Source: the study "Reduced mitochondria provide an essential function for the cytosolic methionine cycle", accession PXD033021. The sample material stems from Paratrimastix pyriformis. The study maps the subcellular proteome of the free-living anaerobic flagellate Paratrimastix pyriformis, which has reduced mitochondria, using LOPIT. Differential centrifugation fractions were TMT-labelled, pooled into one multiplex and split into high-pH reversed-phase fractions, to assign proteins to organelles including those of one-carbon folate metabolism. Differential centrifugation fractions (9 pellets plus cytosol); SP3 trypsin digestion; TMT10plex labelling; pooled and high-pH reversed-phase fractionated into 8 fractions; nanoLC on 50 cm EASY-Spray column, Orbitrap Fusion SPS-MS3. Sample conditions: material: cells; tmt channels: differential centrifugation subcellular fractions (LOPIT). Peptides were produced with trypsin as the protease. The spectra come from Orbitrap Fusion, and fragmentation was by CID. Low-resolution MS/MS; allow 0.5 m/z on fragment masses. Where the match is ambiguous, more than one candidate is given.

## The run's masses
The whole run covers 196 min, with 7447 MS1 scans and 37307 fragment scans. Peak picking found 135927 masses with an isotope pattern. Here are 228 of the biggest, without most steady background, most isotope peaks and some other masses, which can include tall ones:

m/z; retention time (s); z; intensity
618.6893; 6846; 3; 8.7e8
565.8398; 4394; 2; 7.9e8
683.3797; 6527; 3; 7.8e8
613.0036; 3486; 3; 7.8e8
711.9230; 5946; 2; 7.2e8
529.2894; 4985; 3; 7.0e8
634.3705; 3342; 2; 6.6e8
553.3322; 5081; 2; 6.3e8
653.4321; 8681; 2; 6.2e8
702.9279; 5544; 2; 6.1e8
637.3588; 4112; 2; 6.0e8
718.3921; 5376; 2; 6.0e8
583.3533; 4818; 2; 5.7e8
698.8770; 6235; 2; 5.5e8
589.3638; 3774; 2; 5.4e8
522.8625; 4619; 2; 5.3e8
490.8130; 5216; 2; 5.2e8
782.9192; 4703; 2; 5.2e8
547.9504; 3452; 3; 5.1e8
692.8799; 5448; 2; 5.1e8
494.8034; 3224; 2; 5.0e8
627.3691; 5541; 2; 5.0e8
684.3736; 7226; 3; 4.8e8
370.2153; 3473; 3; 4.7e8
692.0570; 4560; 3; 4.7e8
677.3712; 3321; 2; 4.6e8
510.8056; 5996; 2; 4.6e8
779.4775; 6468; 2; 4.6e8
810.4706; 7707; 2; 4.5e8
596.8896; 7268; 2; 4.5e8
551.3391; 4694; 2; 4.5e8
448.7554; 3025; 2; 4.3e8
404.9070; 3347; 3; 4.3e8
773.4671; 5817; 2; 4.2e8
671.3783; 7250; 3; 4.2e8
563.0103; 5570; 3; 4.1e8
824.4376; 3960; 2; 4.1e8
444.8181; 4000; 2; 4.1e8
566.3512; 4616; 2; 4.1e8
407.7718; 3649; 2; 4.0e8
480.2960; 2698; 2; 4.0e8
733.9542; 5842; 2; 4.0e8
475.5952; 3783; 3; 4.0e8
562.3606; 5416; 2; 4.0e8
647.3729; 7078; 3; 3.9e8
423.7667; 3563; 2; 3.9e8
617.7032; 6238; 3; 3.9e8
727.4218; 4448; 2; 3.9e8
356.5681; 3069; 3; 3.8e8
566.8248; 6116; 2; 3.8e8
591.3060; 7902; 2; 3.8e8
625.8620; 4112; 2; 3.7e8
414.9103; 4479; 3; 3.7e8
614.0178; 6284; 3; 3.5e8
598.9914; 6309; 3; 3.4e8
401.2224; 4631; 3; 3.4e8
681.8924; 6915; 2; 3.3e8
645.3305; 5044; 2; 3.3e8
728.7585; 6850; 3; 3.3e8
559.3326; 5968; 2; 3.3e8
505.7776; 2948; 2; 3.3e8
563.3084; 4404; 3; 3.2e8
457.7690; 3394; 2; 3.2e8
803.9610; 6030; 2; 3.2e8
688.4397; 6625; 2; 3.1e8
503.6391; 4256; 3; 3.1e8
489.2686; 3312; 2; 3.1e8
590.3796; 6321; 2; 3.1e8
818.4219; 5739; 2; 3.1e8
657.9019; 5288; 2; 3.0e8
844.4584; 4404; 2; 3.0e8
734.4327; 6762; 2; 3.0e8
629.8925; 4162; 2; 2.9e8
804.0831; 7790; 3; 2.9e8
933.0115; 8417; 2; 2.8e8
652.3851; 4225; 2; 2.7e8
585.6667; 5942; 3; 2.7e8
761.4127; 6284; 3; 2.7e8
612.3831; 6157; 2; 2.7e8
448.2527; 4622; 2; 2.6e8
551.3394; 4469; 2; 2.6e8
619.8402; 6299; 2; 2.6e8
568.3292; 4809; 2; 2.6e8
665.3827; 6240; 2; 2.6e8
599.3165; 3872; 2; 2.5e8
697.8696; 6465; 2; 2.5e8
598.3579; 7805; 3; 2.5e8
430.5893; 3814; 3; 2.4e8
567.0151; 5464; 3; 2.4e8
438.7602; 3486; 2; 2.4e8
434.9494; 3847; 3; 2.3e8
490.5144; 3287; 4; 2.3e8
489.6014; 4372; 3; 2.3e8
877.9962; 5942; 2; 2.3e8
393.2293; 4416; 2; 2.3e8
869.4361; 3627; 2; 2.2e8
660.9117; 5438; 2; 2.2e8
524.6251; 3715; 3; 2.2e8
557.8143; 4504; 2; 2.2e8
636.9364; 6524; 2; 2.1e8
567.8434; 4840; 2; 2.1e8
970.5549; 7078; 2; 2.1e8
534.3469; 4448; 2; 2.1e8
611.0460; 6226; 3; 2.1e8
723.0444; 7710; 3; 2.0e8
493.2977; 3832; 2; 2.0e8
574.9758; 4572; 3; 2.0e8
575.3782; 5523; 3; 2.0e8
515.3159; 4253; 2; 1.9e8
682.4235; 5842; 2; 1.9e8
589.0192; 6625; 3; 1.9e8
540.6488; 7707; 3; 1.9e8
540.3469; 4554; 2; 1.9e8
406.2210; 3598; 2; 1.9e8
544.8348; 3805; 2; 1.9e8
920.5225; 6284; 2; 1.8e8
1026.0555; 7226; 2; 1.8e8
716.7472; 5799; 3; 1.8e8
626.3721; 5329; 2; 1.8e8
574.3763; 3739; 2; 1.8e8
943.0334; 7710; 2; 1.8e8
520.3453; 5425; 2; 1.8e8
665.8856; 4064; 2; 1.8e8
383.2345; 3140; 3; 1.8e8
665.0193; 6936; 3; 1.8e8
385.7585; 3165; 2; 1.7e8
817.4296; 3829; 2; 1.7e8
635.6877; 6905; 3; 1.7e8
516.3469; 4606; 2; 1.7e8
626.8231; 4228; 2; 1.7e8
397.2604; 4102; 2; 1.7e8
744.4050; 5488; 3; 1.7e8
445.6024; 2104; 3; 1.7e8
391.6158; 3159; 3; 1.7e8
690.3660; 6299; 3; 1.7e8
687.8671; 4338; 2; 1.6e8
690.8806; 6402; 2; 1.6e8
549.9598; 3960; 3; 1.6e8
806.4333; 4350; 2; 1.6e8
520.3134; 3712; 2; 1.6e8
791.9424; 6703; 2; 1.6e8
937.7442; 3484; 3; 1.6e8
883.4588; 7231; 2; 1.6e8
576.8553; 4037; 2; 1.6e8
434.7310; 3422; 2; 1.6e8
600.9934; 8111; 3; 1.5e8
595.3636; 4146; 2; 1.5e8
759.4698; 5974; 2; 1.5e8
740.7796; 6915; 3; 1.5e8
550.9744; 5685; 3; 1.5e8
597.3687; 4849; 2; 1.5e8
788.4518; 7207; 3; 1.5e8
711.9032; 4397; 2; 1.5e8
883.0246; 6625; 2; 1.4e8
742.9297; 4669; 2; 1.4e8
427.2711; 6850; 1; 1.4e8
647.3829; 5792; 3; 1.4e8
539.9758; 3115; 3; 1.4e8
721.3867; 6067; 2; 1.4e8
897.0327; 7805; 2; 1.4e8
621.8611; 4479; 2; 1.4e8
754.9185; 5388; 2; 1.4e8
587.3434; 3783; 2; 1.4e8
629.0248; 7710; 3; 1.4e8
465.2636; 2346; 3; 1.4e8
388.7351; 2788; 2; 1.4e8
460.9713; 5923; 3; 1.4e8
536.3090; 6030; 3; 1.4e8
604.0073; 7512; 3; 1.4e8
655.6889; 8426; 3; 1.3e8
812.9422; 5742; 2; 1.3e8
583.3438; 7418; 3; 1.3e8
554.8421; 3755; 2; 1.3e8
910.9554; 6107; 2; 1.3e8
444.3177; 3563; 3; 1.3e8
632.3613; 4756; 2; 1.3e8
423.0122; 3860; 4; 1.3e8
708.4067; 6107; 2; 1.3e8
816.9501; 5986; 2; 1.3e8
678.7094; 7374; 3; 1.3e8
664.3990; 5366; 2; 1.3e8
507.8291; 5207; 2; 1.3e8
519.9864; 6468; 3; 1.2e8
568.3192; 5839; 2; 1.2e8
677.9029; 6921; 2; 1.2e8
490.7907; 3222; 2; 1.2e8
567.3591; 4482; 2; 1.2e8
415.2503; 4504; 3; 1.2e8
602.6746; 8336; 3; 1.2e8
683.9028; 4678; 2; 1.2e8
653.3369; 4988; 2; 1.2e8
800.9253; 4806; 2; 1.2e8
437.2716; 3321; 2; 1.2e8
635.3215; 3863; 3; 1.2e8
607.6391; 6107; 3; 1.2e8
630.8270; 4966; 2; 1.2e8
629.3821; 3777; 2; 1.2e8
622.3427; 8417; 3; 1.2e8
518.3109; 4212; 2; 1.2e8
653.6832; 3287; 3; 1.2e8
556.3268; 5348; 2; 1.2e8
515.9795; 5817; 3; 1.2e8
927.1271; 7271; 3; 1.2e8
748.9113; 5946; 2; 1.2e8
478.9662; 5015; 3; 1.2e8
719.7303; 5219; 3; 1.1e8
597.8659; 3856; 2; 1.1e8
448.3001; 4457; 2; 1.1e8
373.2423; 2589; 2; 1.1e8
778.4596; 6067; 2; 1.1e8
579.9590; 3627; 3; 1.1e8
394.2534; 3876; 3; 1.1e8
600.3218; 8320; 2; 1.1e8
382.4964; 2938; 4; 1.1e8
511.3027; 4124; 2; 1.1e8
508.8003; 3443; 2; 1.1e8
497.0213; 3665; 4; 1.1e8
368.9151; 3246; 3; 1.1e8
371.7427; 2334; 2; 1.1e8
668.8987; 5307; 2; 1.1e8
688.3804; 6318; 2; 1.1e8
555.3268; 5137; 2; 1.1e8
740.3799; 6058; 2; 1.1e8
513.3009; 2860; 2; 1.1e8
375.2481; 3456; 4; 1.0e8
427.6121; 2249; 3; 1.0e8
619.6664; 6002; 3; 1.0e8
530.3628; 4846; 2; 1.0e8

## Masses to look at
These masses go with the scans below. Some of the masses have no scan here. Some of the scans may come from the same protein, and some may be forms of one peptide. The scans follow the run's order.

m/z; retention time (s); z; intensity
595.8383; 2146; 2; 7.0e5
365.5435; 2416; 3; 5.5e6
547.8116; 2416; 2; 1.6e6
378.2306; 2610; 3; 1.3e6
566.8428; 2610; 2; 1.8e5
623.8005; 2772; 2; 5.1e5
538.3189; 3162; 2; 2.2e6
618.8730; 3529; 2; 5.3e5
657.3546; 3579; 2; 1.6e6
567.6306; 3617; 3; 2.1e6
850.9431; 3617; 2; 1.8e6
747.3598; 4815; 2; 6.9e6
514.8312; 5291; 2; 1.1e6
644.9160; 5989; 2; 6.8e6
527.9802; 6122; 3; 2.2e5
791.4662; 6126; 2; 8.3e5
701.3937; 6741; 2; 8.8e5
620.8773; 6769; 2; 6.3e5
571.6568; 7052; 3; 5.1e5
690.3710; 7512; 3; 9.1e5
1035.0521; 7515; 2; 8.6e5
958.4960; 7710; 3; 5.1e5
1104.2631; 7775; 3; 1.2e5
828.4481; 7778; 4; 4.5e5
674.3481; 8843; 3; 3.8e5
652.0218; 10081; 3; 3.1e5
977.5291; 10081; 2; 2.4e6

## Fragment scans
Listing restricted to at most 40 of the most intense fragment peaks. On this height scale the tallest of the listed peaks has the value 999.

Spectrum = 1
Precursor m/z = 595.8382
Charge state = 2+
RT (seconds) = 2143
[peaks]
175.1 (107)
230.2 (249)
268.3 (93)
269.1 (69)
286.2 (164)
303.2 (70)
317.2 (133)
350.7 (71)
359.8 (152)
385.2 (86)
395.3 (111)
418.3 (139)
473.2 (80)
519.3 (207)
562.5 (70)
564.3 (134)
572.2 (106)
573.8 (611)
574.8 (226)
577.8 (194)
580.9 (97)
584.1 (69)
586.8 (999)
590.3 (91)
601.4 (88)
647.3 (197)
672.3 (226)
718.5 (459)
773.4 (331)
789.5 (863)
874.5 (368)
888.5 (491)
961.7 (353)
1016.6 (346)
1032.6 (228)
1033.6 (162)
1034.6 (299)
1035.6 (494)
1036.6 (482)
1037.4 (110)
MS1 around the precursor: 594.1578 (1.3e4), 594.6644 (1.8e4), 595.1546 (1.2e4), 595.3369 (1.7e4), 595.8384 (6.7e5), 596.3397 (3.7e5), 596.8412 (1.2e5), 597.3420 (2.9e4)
Leading candidate: [TMT6plex]-STTAGAAVQR
Confidence in the match: very high
Interpreted peaks:
175.1 y(1)
286.2 y(2)-NH3
303.2 y(2)
317.2 b(1)
385.2 y(3)-NH3
418.3 b(2)
473.2 y(4)
519.3 b(3)
562.5 a(4)
572.2 b(4)-H2O
586.8 p-H2O^2
590.3 b(4)
601.4 y(6)
647.3 b(5)
672.3 y(7)
718.5 b(6)
773.4 y(8)
789.5 b(7)
874.5 y(9)
888.5 b(8)
1016.6 b(9)

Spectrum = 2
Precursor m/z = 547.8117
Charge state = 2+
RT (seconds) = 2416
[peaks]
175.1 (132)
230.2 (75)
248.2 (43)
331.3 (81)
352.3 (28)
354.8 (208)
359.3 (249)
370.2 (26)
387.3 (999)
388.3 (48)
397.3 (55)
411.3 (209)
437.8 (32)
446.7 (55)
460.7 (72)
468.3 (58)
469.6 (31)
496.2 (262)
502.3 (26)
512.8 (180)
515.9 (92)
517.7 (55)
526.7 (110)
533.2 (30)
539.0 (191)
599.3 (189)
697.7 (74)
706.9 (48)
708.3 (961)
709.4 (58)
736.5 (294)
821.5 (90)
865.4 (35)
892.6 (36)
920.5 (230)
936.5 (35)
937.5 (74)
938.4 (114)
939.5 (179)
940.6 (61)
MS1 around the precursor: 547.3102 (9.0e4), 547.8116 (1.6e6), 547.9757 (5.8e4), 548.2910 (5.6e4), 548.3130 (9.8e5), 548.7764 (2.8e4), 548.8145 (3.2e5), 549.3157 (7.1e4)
Leading candidate: [TMT6plex]-EHPDLVR
Confidence in the match: very high
Interpreted peaks:
175.1 y(1)
331.3 a(1)
354.8 b(4)^2
359.3 b(1)
370.2 y(3)-NH3
387.3 y(3)
388.3 y(3) iso1
411.3 b(5)^2
460.7 b(6)^2
468.3 a(2)
496.2 b(2)
502.3 y(4)
539.0 p-H2O^2
599.3 y(5)
708.3 b(4)
709.4 b(4) iso1
736.5 y(6)
821.5 b(5)
892.6 a(6)
920.5 b(6)

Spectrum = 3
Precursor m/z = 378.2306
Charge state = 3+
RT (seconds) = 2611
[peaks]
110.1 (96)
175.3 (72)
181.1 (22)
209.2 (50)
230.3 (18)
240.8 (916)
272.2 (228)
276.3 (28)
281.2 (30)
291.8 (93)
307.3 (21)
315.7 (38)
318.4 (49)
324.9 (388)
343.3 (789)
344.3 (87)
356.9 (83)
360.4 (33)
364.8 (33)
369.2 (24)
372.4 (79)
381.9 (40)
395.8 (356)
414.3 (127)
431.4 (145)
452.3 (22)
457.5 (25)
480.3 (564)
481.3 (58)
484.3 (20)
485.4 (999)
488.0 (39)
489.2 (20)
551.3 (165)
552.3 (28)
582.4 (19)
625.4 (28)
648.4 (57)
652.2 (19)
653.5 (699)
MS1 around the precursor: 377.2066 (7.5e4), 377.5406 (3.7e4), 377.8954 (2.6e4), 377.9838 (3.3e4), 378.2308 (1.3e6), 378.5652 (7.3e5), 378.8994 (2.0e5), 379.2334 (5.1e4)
Leading candidate: [TMT6plex]-LAAPAHAPR
Confidence in the match: very high
Interpreted peaks:
110.1 immonium H
175.3 y(1)
240.8 y(4)^2
272.2 y(2)
276.3 y(5)^2
291.8 b(4)^2
318.4 b(5)-H2O^2
324.9 y(6)^2
343.3 y(3) or b(1)
360.4 y(7)^2
395.8 y(8)^2 or b(6)^2
414.3 b(2)
431.4 b(7)^2
457.5 a(3)
480.3 y(4)
481.3 y(4) iso1
485.4 b(3)
551.3 y(5)
552.3 y(5) iso1
582.4 b(4)
648.4 y(6)
653.5 b(5)

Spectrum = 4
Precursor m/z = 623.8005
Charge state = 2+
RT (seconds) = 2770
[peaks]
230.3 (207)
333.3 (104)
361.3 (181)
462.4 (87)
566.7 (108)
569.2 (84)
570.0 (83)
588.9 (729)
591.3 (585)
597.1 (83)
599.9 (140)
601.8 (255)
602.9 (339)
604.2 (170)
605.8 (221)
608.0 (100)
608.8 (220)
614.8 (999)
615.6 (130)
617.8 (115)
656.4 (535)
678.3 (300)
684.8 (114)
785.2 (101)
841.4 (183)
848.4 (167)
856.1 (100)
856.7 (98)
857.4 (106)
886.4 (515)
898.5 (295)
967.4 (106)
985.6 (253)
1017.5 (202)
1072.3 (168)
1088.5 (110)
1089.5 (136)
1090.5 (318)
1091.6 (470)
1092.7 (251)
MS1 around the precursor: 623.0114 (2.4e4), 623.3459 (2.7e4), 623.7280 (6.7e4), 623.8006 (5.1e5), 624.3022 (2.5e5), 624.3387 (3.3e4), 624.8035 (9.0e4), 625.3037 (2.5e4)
Leading candidate: [TMT6plex]-MTESYGSSR
Confidence in the match: very high
Interpreted peaks:
333.3 a(1)
361.3 b(1)
462.4 b(2)
569.2 y(5)
591.3 b(3)
614.8 p-H2O^2
656.4 y(6)
678.3 b(4)
785.2 y(7)
841.4 b(5)
886.4 y(8)
898.5 b(6)
967.4 b(7)-H2O

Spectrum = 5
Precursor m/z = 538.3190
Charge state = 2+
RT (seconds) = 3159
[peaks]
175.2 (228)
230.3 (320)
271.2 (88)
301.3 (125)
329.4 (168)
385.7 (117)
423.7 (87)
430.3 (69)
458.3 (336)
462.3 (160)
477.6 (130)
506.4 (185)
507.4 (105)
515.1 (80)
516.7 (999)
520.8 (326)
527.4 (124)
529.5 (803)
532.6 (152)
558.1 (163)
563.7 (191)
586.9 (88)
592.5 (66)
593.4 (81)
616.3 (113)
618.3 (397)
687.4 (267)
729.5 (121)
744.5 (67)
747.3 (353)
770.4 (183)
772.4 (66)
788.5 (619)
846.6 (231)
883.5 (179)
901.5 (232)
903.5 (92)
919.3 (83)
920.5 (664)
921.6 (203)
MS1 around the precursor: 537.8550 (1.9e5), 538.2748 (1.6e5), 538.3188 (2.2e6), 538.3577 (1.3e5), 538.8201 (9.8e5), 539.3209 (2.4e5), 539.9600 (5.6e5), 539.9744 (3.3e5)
Leading candidate: [TMT6plex]-VETGATIR
Confidence in the match: high
Interpreted peaks:
175.2 y(1)
271.2 y(2)-NH3
301.3 a(1)
329.4 b(1)
430.3 a(2)
458.3 b(2)
529.5 p-H2O^2
616.3 b(4)
618.3 y(6)
687.4 b(5)
747.3 y(7)
770.4 b(6)-H2O
788.5 b(6)
883.5 b(7)-H2O
901.5 b(7)

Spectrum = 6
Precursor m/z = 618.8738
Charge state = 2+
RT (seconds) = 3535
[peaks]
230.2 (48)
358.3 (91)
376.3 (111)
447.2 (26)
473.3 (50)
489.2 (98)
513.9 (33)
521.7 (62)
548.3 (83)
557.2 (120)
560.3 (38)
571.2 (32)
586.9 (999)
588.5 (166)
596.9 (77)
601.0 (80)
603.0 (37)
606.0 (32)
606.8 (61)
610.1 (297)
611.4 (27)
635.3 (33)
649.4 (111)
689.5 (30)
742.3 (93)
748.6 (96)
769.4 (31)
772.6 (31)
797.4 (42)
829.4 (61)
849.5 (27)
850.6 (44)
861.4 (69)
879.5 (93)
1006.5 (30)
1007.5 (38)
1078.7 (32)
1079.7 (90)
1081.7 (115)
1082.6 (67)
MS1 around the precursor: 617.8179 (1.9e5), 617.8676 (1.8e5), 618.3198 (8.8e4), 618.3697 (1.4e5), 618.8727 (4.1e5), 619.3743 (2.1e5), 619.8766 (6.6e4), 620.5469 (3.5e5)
Leading candidate: [TMT6plex]-QMVTTAK[TMT6plex]
Confidence in the match: very high
Interpreted peaks:
358.3 b(1)
376.3 y(1)
447.2 y(2)
489.2 b(2)
548.3 y(3)
560.3 a(3)
571.2 b(3)-NH3
588.5 b(3)
610.1 p-H2O^2
649.4 y(4)
689.5 b(4)
748.6 y(5)
772.6 b(5)-H2O
879.5 y(6)

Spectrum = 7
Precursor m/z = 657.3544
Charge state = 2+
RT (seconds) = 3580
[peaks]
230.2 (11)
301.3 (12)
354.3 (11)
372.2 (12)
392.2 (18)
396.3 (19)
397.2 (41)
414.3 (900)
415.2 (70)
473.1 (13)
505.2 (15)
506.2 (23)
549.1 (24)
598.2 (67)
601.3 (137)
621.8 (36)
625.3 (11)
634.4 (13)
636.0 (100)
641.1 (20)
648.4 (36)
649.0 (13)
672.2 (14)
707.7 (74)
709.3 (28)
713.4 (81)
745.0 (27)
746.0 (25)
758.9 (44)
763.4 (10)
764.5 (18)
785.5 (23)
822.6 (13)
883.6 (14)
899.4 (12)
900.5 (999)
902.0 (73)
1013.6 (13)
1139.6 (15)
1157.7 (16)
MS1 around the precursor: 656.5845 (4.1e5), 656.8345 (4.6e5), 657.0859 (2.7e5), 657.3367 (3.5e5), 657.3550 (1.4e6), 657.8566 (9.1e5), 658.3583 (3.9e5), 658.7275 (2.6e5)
Leading candidate: [TMT6plex]-AANDALDPAAR
Confidence in the match: very high
Interpreted peaks:
397.2 y(4)-NH3
414.3 y(4)
415.2 y(4) iso1
601.3 b(4)
648.4 p-H2O^2
713.4 y(7)
785.5 b(6)
900.5 b(7)
1139.6 b(10)

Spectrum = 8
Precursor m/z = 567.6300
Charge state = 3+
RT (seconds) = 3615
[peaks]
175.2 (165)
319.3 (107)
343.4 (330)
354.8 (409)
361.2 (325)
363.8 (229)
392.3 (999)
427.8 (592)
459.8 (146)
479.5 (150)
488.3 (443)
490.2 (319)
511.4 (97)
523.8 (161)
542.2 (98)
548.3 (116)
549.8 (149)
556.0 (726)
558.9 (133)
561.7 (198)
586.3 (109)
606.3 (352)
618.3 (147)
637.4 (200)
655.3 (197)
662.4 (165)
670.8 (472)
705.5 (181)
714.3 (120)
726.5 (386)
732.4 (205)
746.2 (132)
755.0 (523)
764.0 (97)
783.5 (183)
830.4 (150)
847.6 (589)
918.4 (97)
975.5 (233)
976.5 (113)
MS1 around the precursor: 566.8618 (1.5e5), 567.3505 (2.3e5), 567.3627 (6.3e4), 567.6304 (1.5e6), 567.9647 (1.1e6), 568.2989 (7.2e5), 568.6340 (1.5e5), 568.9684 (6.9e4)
Leading candidate: [TMT6plex]-IPAGSAGADNQESVR
Confidence in the match: very high
Interpreted peaks:
175.2 y(1)
343.4 b(1)
361.2 y(3)
363.8 b(6)^2
392.3 b(7)^2
427.8 b(8)^2
459.8 y(8)^2
488.3 y(9)^2
490.2 y(4)
511.4 b(3)
523.8 y(10)^2
542.2 b(10)^2
561.7 p-H2O^3
606.3 b(11)^2
618.3 y(5)
637.4 b(5)-H2O
655.3 b(5)
670.8 b(12)^2
705.5 b(13)-H2O^2
714.3 b(13)^2 or y(6)-H2O
726.5 b(6)
732.4 y(6)
755.0 b(14)-H2O^2
764.0 b(14)^2
783.5 b(7)
830.4 y(7)-NH3
847.6 y(7)
918.4 y(8)
975.5 y(9)
976.5 y(9) iso1

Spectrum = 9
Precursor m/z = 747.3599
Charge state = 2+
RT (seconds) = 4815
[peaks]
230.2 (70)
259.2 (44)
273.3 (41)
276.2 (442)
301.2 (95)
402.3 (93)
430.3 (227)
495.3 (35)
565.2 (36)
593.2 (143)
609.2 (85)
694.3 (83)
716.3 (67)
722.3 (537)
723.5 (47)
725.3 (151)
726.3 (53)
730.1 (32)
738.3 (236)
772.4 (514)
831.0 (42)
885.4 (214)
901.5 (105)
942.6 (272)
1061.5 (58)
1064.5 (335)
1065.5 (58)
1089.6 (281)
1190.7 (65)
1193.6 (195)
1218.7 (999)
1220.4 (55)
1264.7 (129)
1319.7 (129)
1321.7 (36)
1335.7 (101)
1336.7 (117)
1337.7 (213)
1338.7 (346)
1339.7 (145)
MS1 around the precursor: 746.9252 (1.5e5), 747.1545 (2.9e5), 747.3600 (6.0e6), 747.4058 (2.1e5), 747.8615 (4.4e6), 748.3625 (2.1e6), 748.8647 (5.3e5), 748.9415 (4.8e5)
Leading candidate: [TMT6plex]-AEYEYGFETR
Confidence in the match: very high
Interpreted peaks:
259.2 y(2)-NH3
273.3 a(1)
276.2 y(2)
301.2 b(1)
402.3 a(2)
430.3 b(2)
565.2 a(3)
593.2 b(3)
609.2 y(5)
694.3 a(4)
722.3 b(4)
723.5 b(4) iso1
738.3 p-H2O^2
772.4 y(6)
885.4 b(5)
901.5 y(7)
942.6 b(6)
1061.5 a(7)
1064.5 y(8)
1065.5 y(8) iso1
1089.6 b(7)
1190.7 a(8)
1193.6 y(9)
1218.7 b(8)
1319.7 b(9)

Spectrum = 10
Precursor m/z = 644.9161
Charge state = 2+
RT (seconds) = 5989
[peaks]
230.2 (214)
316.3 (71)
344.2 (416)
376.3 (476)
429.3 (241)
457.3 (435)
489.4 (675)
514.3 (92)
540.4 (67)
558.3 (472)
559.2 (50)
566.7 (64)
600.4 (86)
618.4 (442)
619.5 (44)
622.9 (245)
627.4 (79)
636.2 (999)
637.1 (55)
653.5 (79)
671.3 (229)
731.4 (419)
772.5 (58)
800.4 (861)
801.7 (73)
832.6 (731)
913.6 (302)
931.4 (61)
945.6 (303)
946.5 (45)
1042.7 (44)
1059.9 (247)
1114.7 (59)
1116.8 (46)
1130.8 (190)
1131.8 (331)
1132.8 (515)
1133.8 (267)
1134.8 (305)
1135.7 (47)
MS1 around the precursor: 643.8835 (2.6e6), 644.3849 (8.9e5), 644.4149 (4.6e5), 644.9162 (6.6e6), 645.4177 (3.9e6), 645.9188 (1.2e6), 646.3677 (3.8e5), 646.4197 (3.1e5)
Leading candidate: [TMT6plex]-NLTLEIK[TMT6plex]
Confidence in the match: very high
Interpreted peaks:
316.3 a(1)
344.2 b(1)
376.3 y(1)
429.3 a(2)
457.3 b(2)
489.4 y(2)
540.4 b(3)-H2O
558.3 b(3)
559.2 b(3) iso1
600.4 y(3)-H2O
618.4 y(3)
619.5 y(3) iso1
636.2 p-H2O^2
653.5 b(4)-H2O
671.3 b(4)
731.4 y(4)
772.5 a(5)
800.4 b(5)
832.6 y(5)
913.6 b(6)
945.6 y(6)
946.5 y(6) iso1

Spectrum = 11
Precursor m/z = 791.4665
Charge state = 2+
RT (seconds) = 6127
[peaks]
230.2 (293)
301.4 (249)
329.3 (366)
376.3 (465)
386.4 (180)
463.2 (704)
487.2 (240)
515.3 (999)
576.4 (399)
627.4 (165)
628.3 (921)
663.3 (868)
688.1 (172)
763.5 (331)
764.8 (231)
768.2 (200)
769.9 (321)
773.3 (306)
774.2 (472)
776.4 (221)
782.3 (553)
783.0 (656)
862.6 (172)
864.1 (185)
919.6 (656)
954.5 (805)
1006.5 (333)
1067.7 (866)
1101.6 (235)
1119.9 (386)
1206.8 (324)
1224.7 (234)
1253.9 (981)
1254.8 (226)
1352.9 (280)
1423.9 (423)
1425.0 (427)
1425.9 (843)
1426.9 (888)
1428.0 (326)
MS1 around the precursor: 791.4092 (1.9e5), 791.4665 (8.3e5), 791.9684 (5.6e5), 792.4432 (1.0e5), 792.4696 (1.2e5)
Leading candidate: [TMT6plex]-VGELYQSISK[TMT6plex]
Confidence in the match: very high
Interpreted peaks:
301.4 a(1)
329.3 b(1)
376.3 y(1)
386.4 b(2)
463.2 y(2)
487.2 a(3)
515.3 b(3)
576.4 y(3)
627.4 y(9)^2
628.3 b(4)
663.3 y(4)
782.3 p-H2O^2
919.6 b(6)
954.5 y(6)
1006.5 b(7)
1067.7 y(7)
1101.6 b(8)-H2O
1119.9 b(8)
1206.8 b(9)
1253.9 y(9)
1254.8 y(9) iso1

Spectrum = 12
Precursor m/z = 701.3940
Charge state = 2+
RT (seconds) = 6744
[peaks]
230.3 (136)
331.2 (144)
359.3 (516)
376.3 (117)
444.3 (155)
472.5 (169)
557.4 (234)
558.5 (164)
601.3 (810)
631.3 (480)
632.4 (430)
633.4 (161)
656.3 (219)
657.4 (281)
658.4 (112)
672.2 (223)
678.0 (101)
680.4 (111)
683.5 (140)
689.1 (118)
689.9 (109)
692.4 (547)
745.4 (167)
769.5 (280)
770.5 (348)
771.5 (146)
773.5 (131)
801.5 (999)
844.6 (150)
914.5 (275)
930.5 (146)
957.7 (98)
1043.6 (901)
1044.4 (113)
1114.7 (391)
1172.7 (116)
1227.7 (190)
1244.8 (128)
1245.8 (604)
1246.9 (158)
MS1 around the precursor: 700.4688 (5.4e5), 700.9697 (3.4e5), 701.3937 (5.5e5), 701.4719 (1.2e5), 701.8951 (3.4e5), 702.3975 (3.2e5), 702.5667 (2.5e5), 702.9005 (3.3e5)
Leading candidate: [TMT6plex]-ELEAELEALR
Confidence in the match: very high
Interpreted peaks:
331.2 a(1)
359.3 y(3) or b(1)
444.3 a(2)
472.5 b(2)
601.3 y(5) or b(3)
692.4 p-H2O^2
801.5 y(7)
914.5 b(6)
930.5 y(8)
1043.6 y(9)
1114.7 b(8)
1227.7 b(9)

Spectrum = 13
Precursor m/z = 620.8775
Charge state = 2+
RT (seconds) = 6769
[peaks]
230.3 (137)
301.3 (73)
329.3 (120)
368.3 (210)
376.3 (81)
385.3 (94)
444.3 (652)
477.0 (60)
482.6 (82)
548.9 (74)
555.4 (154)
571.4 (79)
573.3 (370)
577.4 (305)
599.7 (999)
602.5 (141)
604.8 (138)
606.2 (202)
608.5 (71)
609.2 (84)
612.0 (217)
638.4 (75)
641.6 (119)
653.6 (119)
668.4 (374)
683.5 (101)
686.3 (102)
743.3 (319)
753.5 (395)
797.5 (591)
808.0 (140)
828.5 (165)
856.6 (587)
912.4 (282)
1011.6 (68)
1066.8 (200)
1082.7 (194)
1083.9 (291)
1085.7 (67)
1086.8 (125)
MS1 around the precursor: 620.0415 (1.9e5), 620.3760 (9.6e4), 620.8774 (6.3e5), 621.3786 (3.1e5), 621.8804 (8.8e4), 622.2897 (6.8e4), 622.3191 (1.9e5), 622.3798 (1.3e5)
Leading candidate: [TMT6plex]-VDELGLPLR
Confidence in the match: very high
Interpreted peaks:
301.3 a(1)
329.3 b(1)
368.3 y(3)-NH3
385.3 y(3)
444.3 b(2)
555.4 y(5) or b(3)-H2O
573.3 b(3)
612.0 p-H2O^2
668.4 y(6)
686.3 b(4)
743.3 b(5)
797.5 y(7)
828.5 a(6)
856.6 b(6)
912.4 y(8)
1066.8 b(8)

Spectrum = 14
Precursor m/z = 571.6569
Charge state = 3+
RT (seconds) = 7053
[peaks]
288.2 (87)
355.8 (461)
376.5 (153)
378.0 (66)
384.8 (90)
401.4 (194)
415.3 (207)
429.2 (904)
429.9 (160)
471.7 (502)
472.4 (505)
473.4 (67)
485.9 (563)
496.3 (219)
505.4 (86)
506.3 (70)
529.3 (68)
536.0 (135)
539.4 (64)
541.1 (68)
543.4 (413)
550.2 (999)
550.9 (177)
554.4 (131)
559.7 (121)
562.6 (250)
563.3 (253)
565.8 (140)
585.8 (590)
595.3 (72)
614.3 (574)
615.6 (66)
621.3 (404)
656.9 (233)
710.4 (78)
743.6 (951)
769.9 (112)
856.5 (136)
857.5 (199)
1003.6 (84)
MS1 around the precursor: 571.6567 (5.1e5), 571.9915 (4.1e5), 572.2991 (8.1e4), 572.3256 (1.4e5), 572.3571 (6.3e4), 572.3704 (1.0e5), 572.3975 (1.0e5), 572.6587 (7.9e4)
Leading candidate: [TMT6plex]-EHVDFIEAAALLR
Confidence in the match: very high
Interpreted peaks:
288.2 y(2)
355.8 b(4)^2
401.4 y(3)
429.2 y(8)^2 or b(5)^2
472.4 y(4)
473.4 y(4) iso1
485.9 b(6)^2
496.3 b(2)
543.4 y(5)
550.2 b(7)^2
559.7 y(10)^2
565.8 p-H2O^3
585.8 b(8)^2
595.3 b(3)
614.3 y(6)
621.3 b(9)^2
656.9 b(10)^2
710.4 b(4)
743.6 y(7)
769.9 b(12)^2
856.5 y(8)
857.5 b(5)
1003.6 y(9)

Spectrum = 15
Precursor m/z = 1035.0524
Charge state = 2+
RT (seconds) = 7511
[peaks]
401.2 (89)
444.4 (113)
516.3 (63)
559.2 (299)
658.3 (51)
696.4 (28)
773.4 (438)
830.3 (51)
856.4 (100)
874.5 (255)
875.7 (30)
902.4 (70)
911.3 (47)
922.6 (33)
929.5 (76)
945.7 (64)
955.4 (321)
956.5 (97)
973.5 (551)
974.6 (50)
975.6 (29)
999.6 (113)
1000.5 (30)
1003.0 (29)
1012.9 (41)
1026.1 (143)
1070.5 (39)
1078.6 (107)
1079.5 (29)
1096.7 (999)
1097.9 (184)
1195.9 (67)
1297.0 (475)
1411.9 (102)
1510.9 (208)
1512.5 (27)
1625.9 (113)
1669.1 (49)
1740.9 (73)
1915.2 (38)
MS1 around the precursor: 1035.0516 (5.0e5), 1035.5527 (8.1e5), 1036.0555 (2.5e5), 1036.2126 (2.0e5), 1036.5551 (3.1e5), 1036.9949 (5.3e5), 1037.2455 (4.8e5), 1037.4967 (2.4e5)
Leading candidate: [TMT6plex]-VDDVDTVPPGLSEDIIR
Confidence in the match: very high
Interpreted peaks:
401.2 y(3)
444.4 b(2)
516.3 y(4)
559.2 b(3)
658.3 b(4)
773.4 b(5)
856.4 b(6)-H2O
874.5 b(6)
875.7 b(6) iso1
902.4 y(8)
945.7 a(7)
955.4 b(7)-H2O
956.5 b(7)-H2O iso1
973.5 b(7)
974.6 b(7) iso1
999.6 y(9)
1000.5 y(9) iso1
1026.1 p-H2O^2
1070.5 b(8)
1078.6 y(10)-H2O
1079.5 y(10)-H2O iso1
1096.7 y(10)
1097.9 y(10) iso1
1195.9 y(11)
1297.0 y(12)
1411.9 y(13)
1510.9 y(14)
1625.9 y(15)
1740.9 y(16)

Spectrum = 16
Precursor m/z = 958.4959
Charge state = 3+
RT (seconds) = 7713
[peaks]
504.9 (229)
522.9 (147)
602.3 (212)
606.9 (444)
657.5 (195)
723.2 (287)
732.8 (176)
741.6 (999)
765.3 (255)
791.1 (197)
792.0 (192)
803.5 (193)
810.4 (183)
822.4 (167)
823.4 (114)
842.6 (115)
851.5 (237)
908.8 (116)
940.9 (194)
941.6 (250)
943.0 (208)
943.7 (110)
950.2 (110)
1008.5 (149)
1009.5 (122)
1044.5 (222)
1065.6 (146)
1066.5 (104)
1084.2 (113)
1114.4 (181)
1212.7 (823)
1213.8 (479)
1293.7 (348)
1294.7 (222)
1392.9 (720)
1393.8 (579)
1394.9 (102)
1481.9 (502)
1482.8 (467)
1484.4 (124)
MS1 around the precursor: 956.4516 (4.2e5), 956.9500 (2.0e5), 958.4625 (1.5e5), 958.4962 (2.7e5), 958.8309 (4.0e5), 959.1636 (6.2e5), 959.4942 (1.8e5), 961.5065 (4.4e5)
Leading candidate: unidentified

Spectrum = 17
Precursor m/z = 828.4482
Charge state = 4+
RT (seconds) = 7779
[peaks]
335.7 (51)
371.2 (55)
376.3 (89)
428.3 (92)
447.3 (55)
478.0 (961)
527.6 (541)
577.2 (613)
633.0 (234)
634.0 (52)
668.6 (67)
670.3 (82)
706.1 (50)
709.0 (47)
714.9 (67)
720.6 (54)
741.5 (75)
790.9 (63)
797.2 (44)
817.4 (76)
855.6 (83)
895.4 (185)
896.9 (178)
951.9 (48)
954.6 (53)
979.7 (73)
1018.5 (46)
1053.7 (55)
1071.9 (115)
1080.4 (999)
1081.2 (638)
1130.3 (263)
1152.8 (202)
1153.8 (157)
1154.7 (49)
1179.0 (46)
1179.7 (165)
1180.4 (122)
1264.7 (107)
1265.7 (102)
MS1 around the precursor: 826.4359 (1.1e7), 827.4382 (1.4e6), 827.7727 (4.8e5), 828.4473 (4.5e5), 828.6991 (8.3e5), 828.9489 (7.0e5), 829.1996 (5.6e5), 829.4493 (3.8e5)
Leading candidate: [TMT6plex]-AAQVAANVVVPPFVPSGAAAPSTNDSTDAK[TMT6plex]
Confidence in the match: high
Interpreted peaks:
376.3 y(1)
428.3 b(7)^2
447.3 y(2)
478.0 b(8)^2
527.6 b(9)^2
577.2 b(10)^2
633.0 y(10)^2
668.6 y(11)^2
670.3 b(5)
741.5 b(6)
855.6 b(7)
954.6 b(8)
1053.7 b(9)
1080.4 y(20)^2 or y(8)
1152.8 b(10)
1153.8 b(10) iso1
1179.0 y(22)^2
1264.7 y(10)
1265.7 y(10) iso1

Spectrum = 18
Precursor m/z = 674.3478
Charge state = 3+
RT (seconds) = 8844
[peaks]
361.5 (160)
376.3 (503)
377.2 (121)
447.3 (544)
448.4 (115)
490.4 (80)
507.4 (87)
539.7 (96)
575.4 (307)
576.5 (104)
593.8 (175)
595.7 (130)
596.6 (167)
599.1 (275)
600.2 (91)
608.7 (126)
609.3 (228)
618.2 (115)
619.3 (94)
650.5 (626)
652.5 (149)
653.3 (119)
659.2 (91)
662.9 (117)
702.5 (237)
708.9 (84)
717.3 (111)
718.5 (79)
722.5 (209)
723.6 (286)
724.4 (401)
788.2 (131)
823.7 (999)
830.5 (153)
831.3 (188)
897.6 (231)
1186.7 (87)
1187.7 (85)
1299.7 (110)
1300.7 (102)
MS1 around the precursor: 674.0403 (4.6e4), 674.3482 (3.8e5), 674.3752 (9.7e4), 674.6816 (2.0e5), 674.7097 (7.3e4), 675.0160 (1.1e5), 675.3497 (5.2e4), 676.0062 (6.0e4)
Leading candidate: [TMT6plex]-FDSSEFEDLFQAK[TMT6plex]
Confidence in the match: very high
Interpreted peaks:
376.3 y(1)
447.3 y(2)
448.4 y(2) iso1
575.4 y(3)
576.5 y(3) iso1
593.8 b(8)^2
650.5 b(9)^2
722.5 y(4)
788.2 b(11)^2
823.7 b(12)^2
1299.7 b(9)
1300.7 b(9) iso1

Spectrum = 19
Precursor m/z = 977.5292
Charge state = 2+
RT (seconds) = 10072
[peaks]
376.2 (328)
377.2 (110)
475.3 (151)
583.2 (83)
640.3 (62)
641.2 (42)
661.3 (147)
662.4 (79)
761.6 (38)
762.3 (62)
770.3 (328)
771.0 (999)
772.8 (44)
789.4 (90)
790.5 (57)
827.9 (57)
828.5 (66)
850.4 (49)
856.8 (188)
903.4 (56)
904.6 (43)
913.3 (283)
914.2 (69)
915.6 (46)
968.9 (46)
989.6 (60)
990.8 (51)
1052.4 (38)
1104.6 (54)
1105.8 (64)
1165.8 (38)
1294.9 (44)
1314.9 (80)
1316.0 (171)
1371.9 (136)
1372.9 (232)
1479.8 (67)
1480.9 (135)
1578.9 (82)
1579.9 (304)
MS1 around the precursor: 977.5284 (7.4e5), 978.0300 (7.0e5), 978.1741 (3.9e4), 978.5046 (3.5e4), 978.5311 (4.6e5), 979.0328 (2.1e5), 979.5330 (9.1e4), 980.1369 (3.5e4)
Leading candidate: [Acetyl]-SLGDPAGPLDSLQWVK[TMT6plex]
Confidence in the match: very high
Interpreted peaks:
376.2 y(1)
377.2 y(1) iso1
475.3 y(2)
583.2 b(6)
640.3 b(7)
661.3 y(3)
662.4 y(3) iso1
761.6 y(12)-H2O^2
770.3 y(12)^2
789.4 y(4)
790.5 y(4) iso1
827.9 y(13)^2
850.4 b(9)
856.8 y(14)^2
913.3 y(15)^2
989.6 y(6)
1052.4 b(11)
1104.6 y(7)
1165.8 b(12)
1314.9 y(9)
1371.9 y(10)
1479.8 b(14)
1578.9 b(15)

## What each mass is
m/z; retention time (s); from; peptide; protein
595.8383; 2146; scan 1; [TMT6plex]-STTAGAAVQR; Ubiquitin-activating enzyme E1 1 (A0ABQ8UDI7)
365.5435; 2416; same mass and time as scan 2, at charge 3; [TMT6plex]-EHPDLVR; Iron-sulfur cluster assembly scaffold protein SufB (A0ABQ8UT31)
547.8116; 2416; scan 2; [TMT6plex]-EHPDLVR; Iron-sulfur cluster assembly scaffold protein SufB (A0ABQ8UT31)
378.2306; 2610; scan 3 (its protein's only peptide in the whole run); [TMT6plex]-LAAPAHAPR; C2HC/C3H-type domain-containing protein (A0ABQ8UDZ6) (rests on one peptide)
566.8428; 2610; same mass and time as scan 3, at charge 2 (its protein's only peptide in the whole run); [TMT6plex]-LAAPAHAPR; C2HC/C3H-type domain-containing protein (A0ABQ8UDZ6) (rests on one peptide)
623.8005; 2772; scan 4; [TMT6plex]-MTESYGSSR; Ubiquitin-activating enzyme E1 1 (A0ABQ8UDI7)
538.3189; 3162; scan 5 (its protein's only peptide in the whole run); [TMT6plex]-VETGATIR; Uncharacterized protein (A0ABQ8U6G3) (rests on one peptide)
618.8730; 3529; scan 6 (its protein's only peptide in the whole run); [TMT6plex]-QMVTTAK[TMT6plex]; Rho GTPase-activating protein 17 (A0ABQ8UU91) (rests on one peptide)
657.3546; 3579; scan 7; [TMT6plex]-AANDALDPAAR; Ubiquitin-activating enzyme E1 1 (A0ABQ8UDI7)
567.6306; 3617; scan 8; [TMT6plex]-IPAGSAGADNQESVR; Thiol-disulfide oxidoreductase ResA (A0ABQ8UVF7)
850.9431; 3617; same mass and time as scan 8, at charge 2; [TMT6plex]-IPAGSAGADNQESVR; Thiol-disulfide oxidoreductase ResA (A0ABQ8UVF7)
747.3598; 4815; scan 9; [TMT6plex]-AEYEYGFETR; Iron-sulfur cluster assembly scaffold protein SufB (A0ABQ8UT31)
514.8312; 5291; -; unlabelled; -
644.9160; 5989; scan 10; [TMT6plex]-NLTLEIK[TMT6plex]; Ubiquitin-activating enzyme E1 1 (A0ABQ8UDI7)
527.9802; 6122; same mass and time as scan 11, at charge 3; [TMT6plex]-VGELYQSISK[TMT6plex]; Ubiquitin-activating enzyme E1 1 (A0ABQ8UDI7)
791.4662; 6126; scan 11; [TMT6plex]-VGELYQSISK[TMT6plex]; Ubiquitin-activating enzyme E1 1 (A0ABQ8UDI7)
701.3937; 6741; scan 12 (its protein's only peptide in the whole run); [TMT6plex]-ELEAELEALR; Uncharacterized protein (A0ABQ8UIV0) (rests on one peptide)
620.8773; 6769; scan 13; [TMT6plex]-VDELGLPLR; Tyrosine-protein kinase ephrin type A/B receptor-like domain-containing protein (A0ABQ8UAH8)
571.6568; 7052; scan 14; [TMT6plex]-EHVDFIEAAALLR; Ubiquitin-activating enzyme E1 1 (A0ABQ8UDI7)
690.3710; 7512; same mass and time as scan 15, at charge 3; [TMT6plex]-VDDVDTVPPGLSEDIIR; Iron-sulfur cluster assembly scaffold protein SufB (A0ABQ8UT31)
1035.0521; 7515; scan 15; [TMT6plex]-VDDVDTVPPGLSEDIIR; Iron-sulfur cluster assembly scaffold protein SufB (A0ABQ8UT31)
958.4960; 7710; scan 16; unlabelled; -
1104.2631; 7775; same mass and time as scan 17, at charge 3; [TMT6plex]-AAQVAANVVVPPFVPSGAAAPSTNDSTDAK[TMT6plex]; Ubiquitin-activating enzyme E1 1 (A0ABQ8UDI7)
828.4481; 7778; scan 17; [TMT6plex]-AAQVAANVVVPPFVPSGAAAPSTNDSTDAK[TMT6plex]; Ubiquitin-activating enzyme E1 1 (A0ABQ8UDI7)
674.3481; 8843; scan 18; [TMT6plex]-FDSSEFEDLFQAK[TMT6plex]; Actin binding protein (A0ABQ8UXS3)
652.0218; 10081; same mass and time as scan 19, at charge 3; [Acetyl]-SLGDPAGPLDSLQWVK[TMT6plex]; Thiol-disulfide oxidoreductase ResA (A0ABQ8UVF7)
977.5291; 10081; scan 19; [Acetyl]-SLGDPAGPLDSLQWVK[TMT6plex]; Thiol-disulfide oxidoreductase ResA (A0ABQ8UVF7)

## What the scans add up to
- Scans 1, 4, 7, 10, 11, 14 and 17: 7 peptides of Ubiquitin-activating enzyme E1 1 (PAPYR_7259, A0ABQ8UDI7). These scans cover residues 421-431, 584-593, 686-694, 832-844, 860-889, 1099-1108 and 1192-1198 of its 1390 residues.
- Scans 2, 9 and 15: 3 peptides of Iron-sulfur cluster assembly scaffold protein SufB (PAPYR_903, A0ABQ8UT31). These scans cover residues 45-71 and 194-200 of its 515 residues.
- Scans 8 and 19: 2 peptides of Thiol-disulfide oxidoreductase ResA (PAPYR_333, A0ABQ8UVF7). These scans cover residues 2-17 and 216-230 of its 297 residues.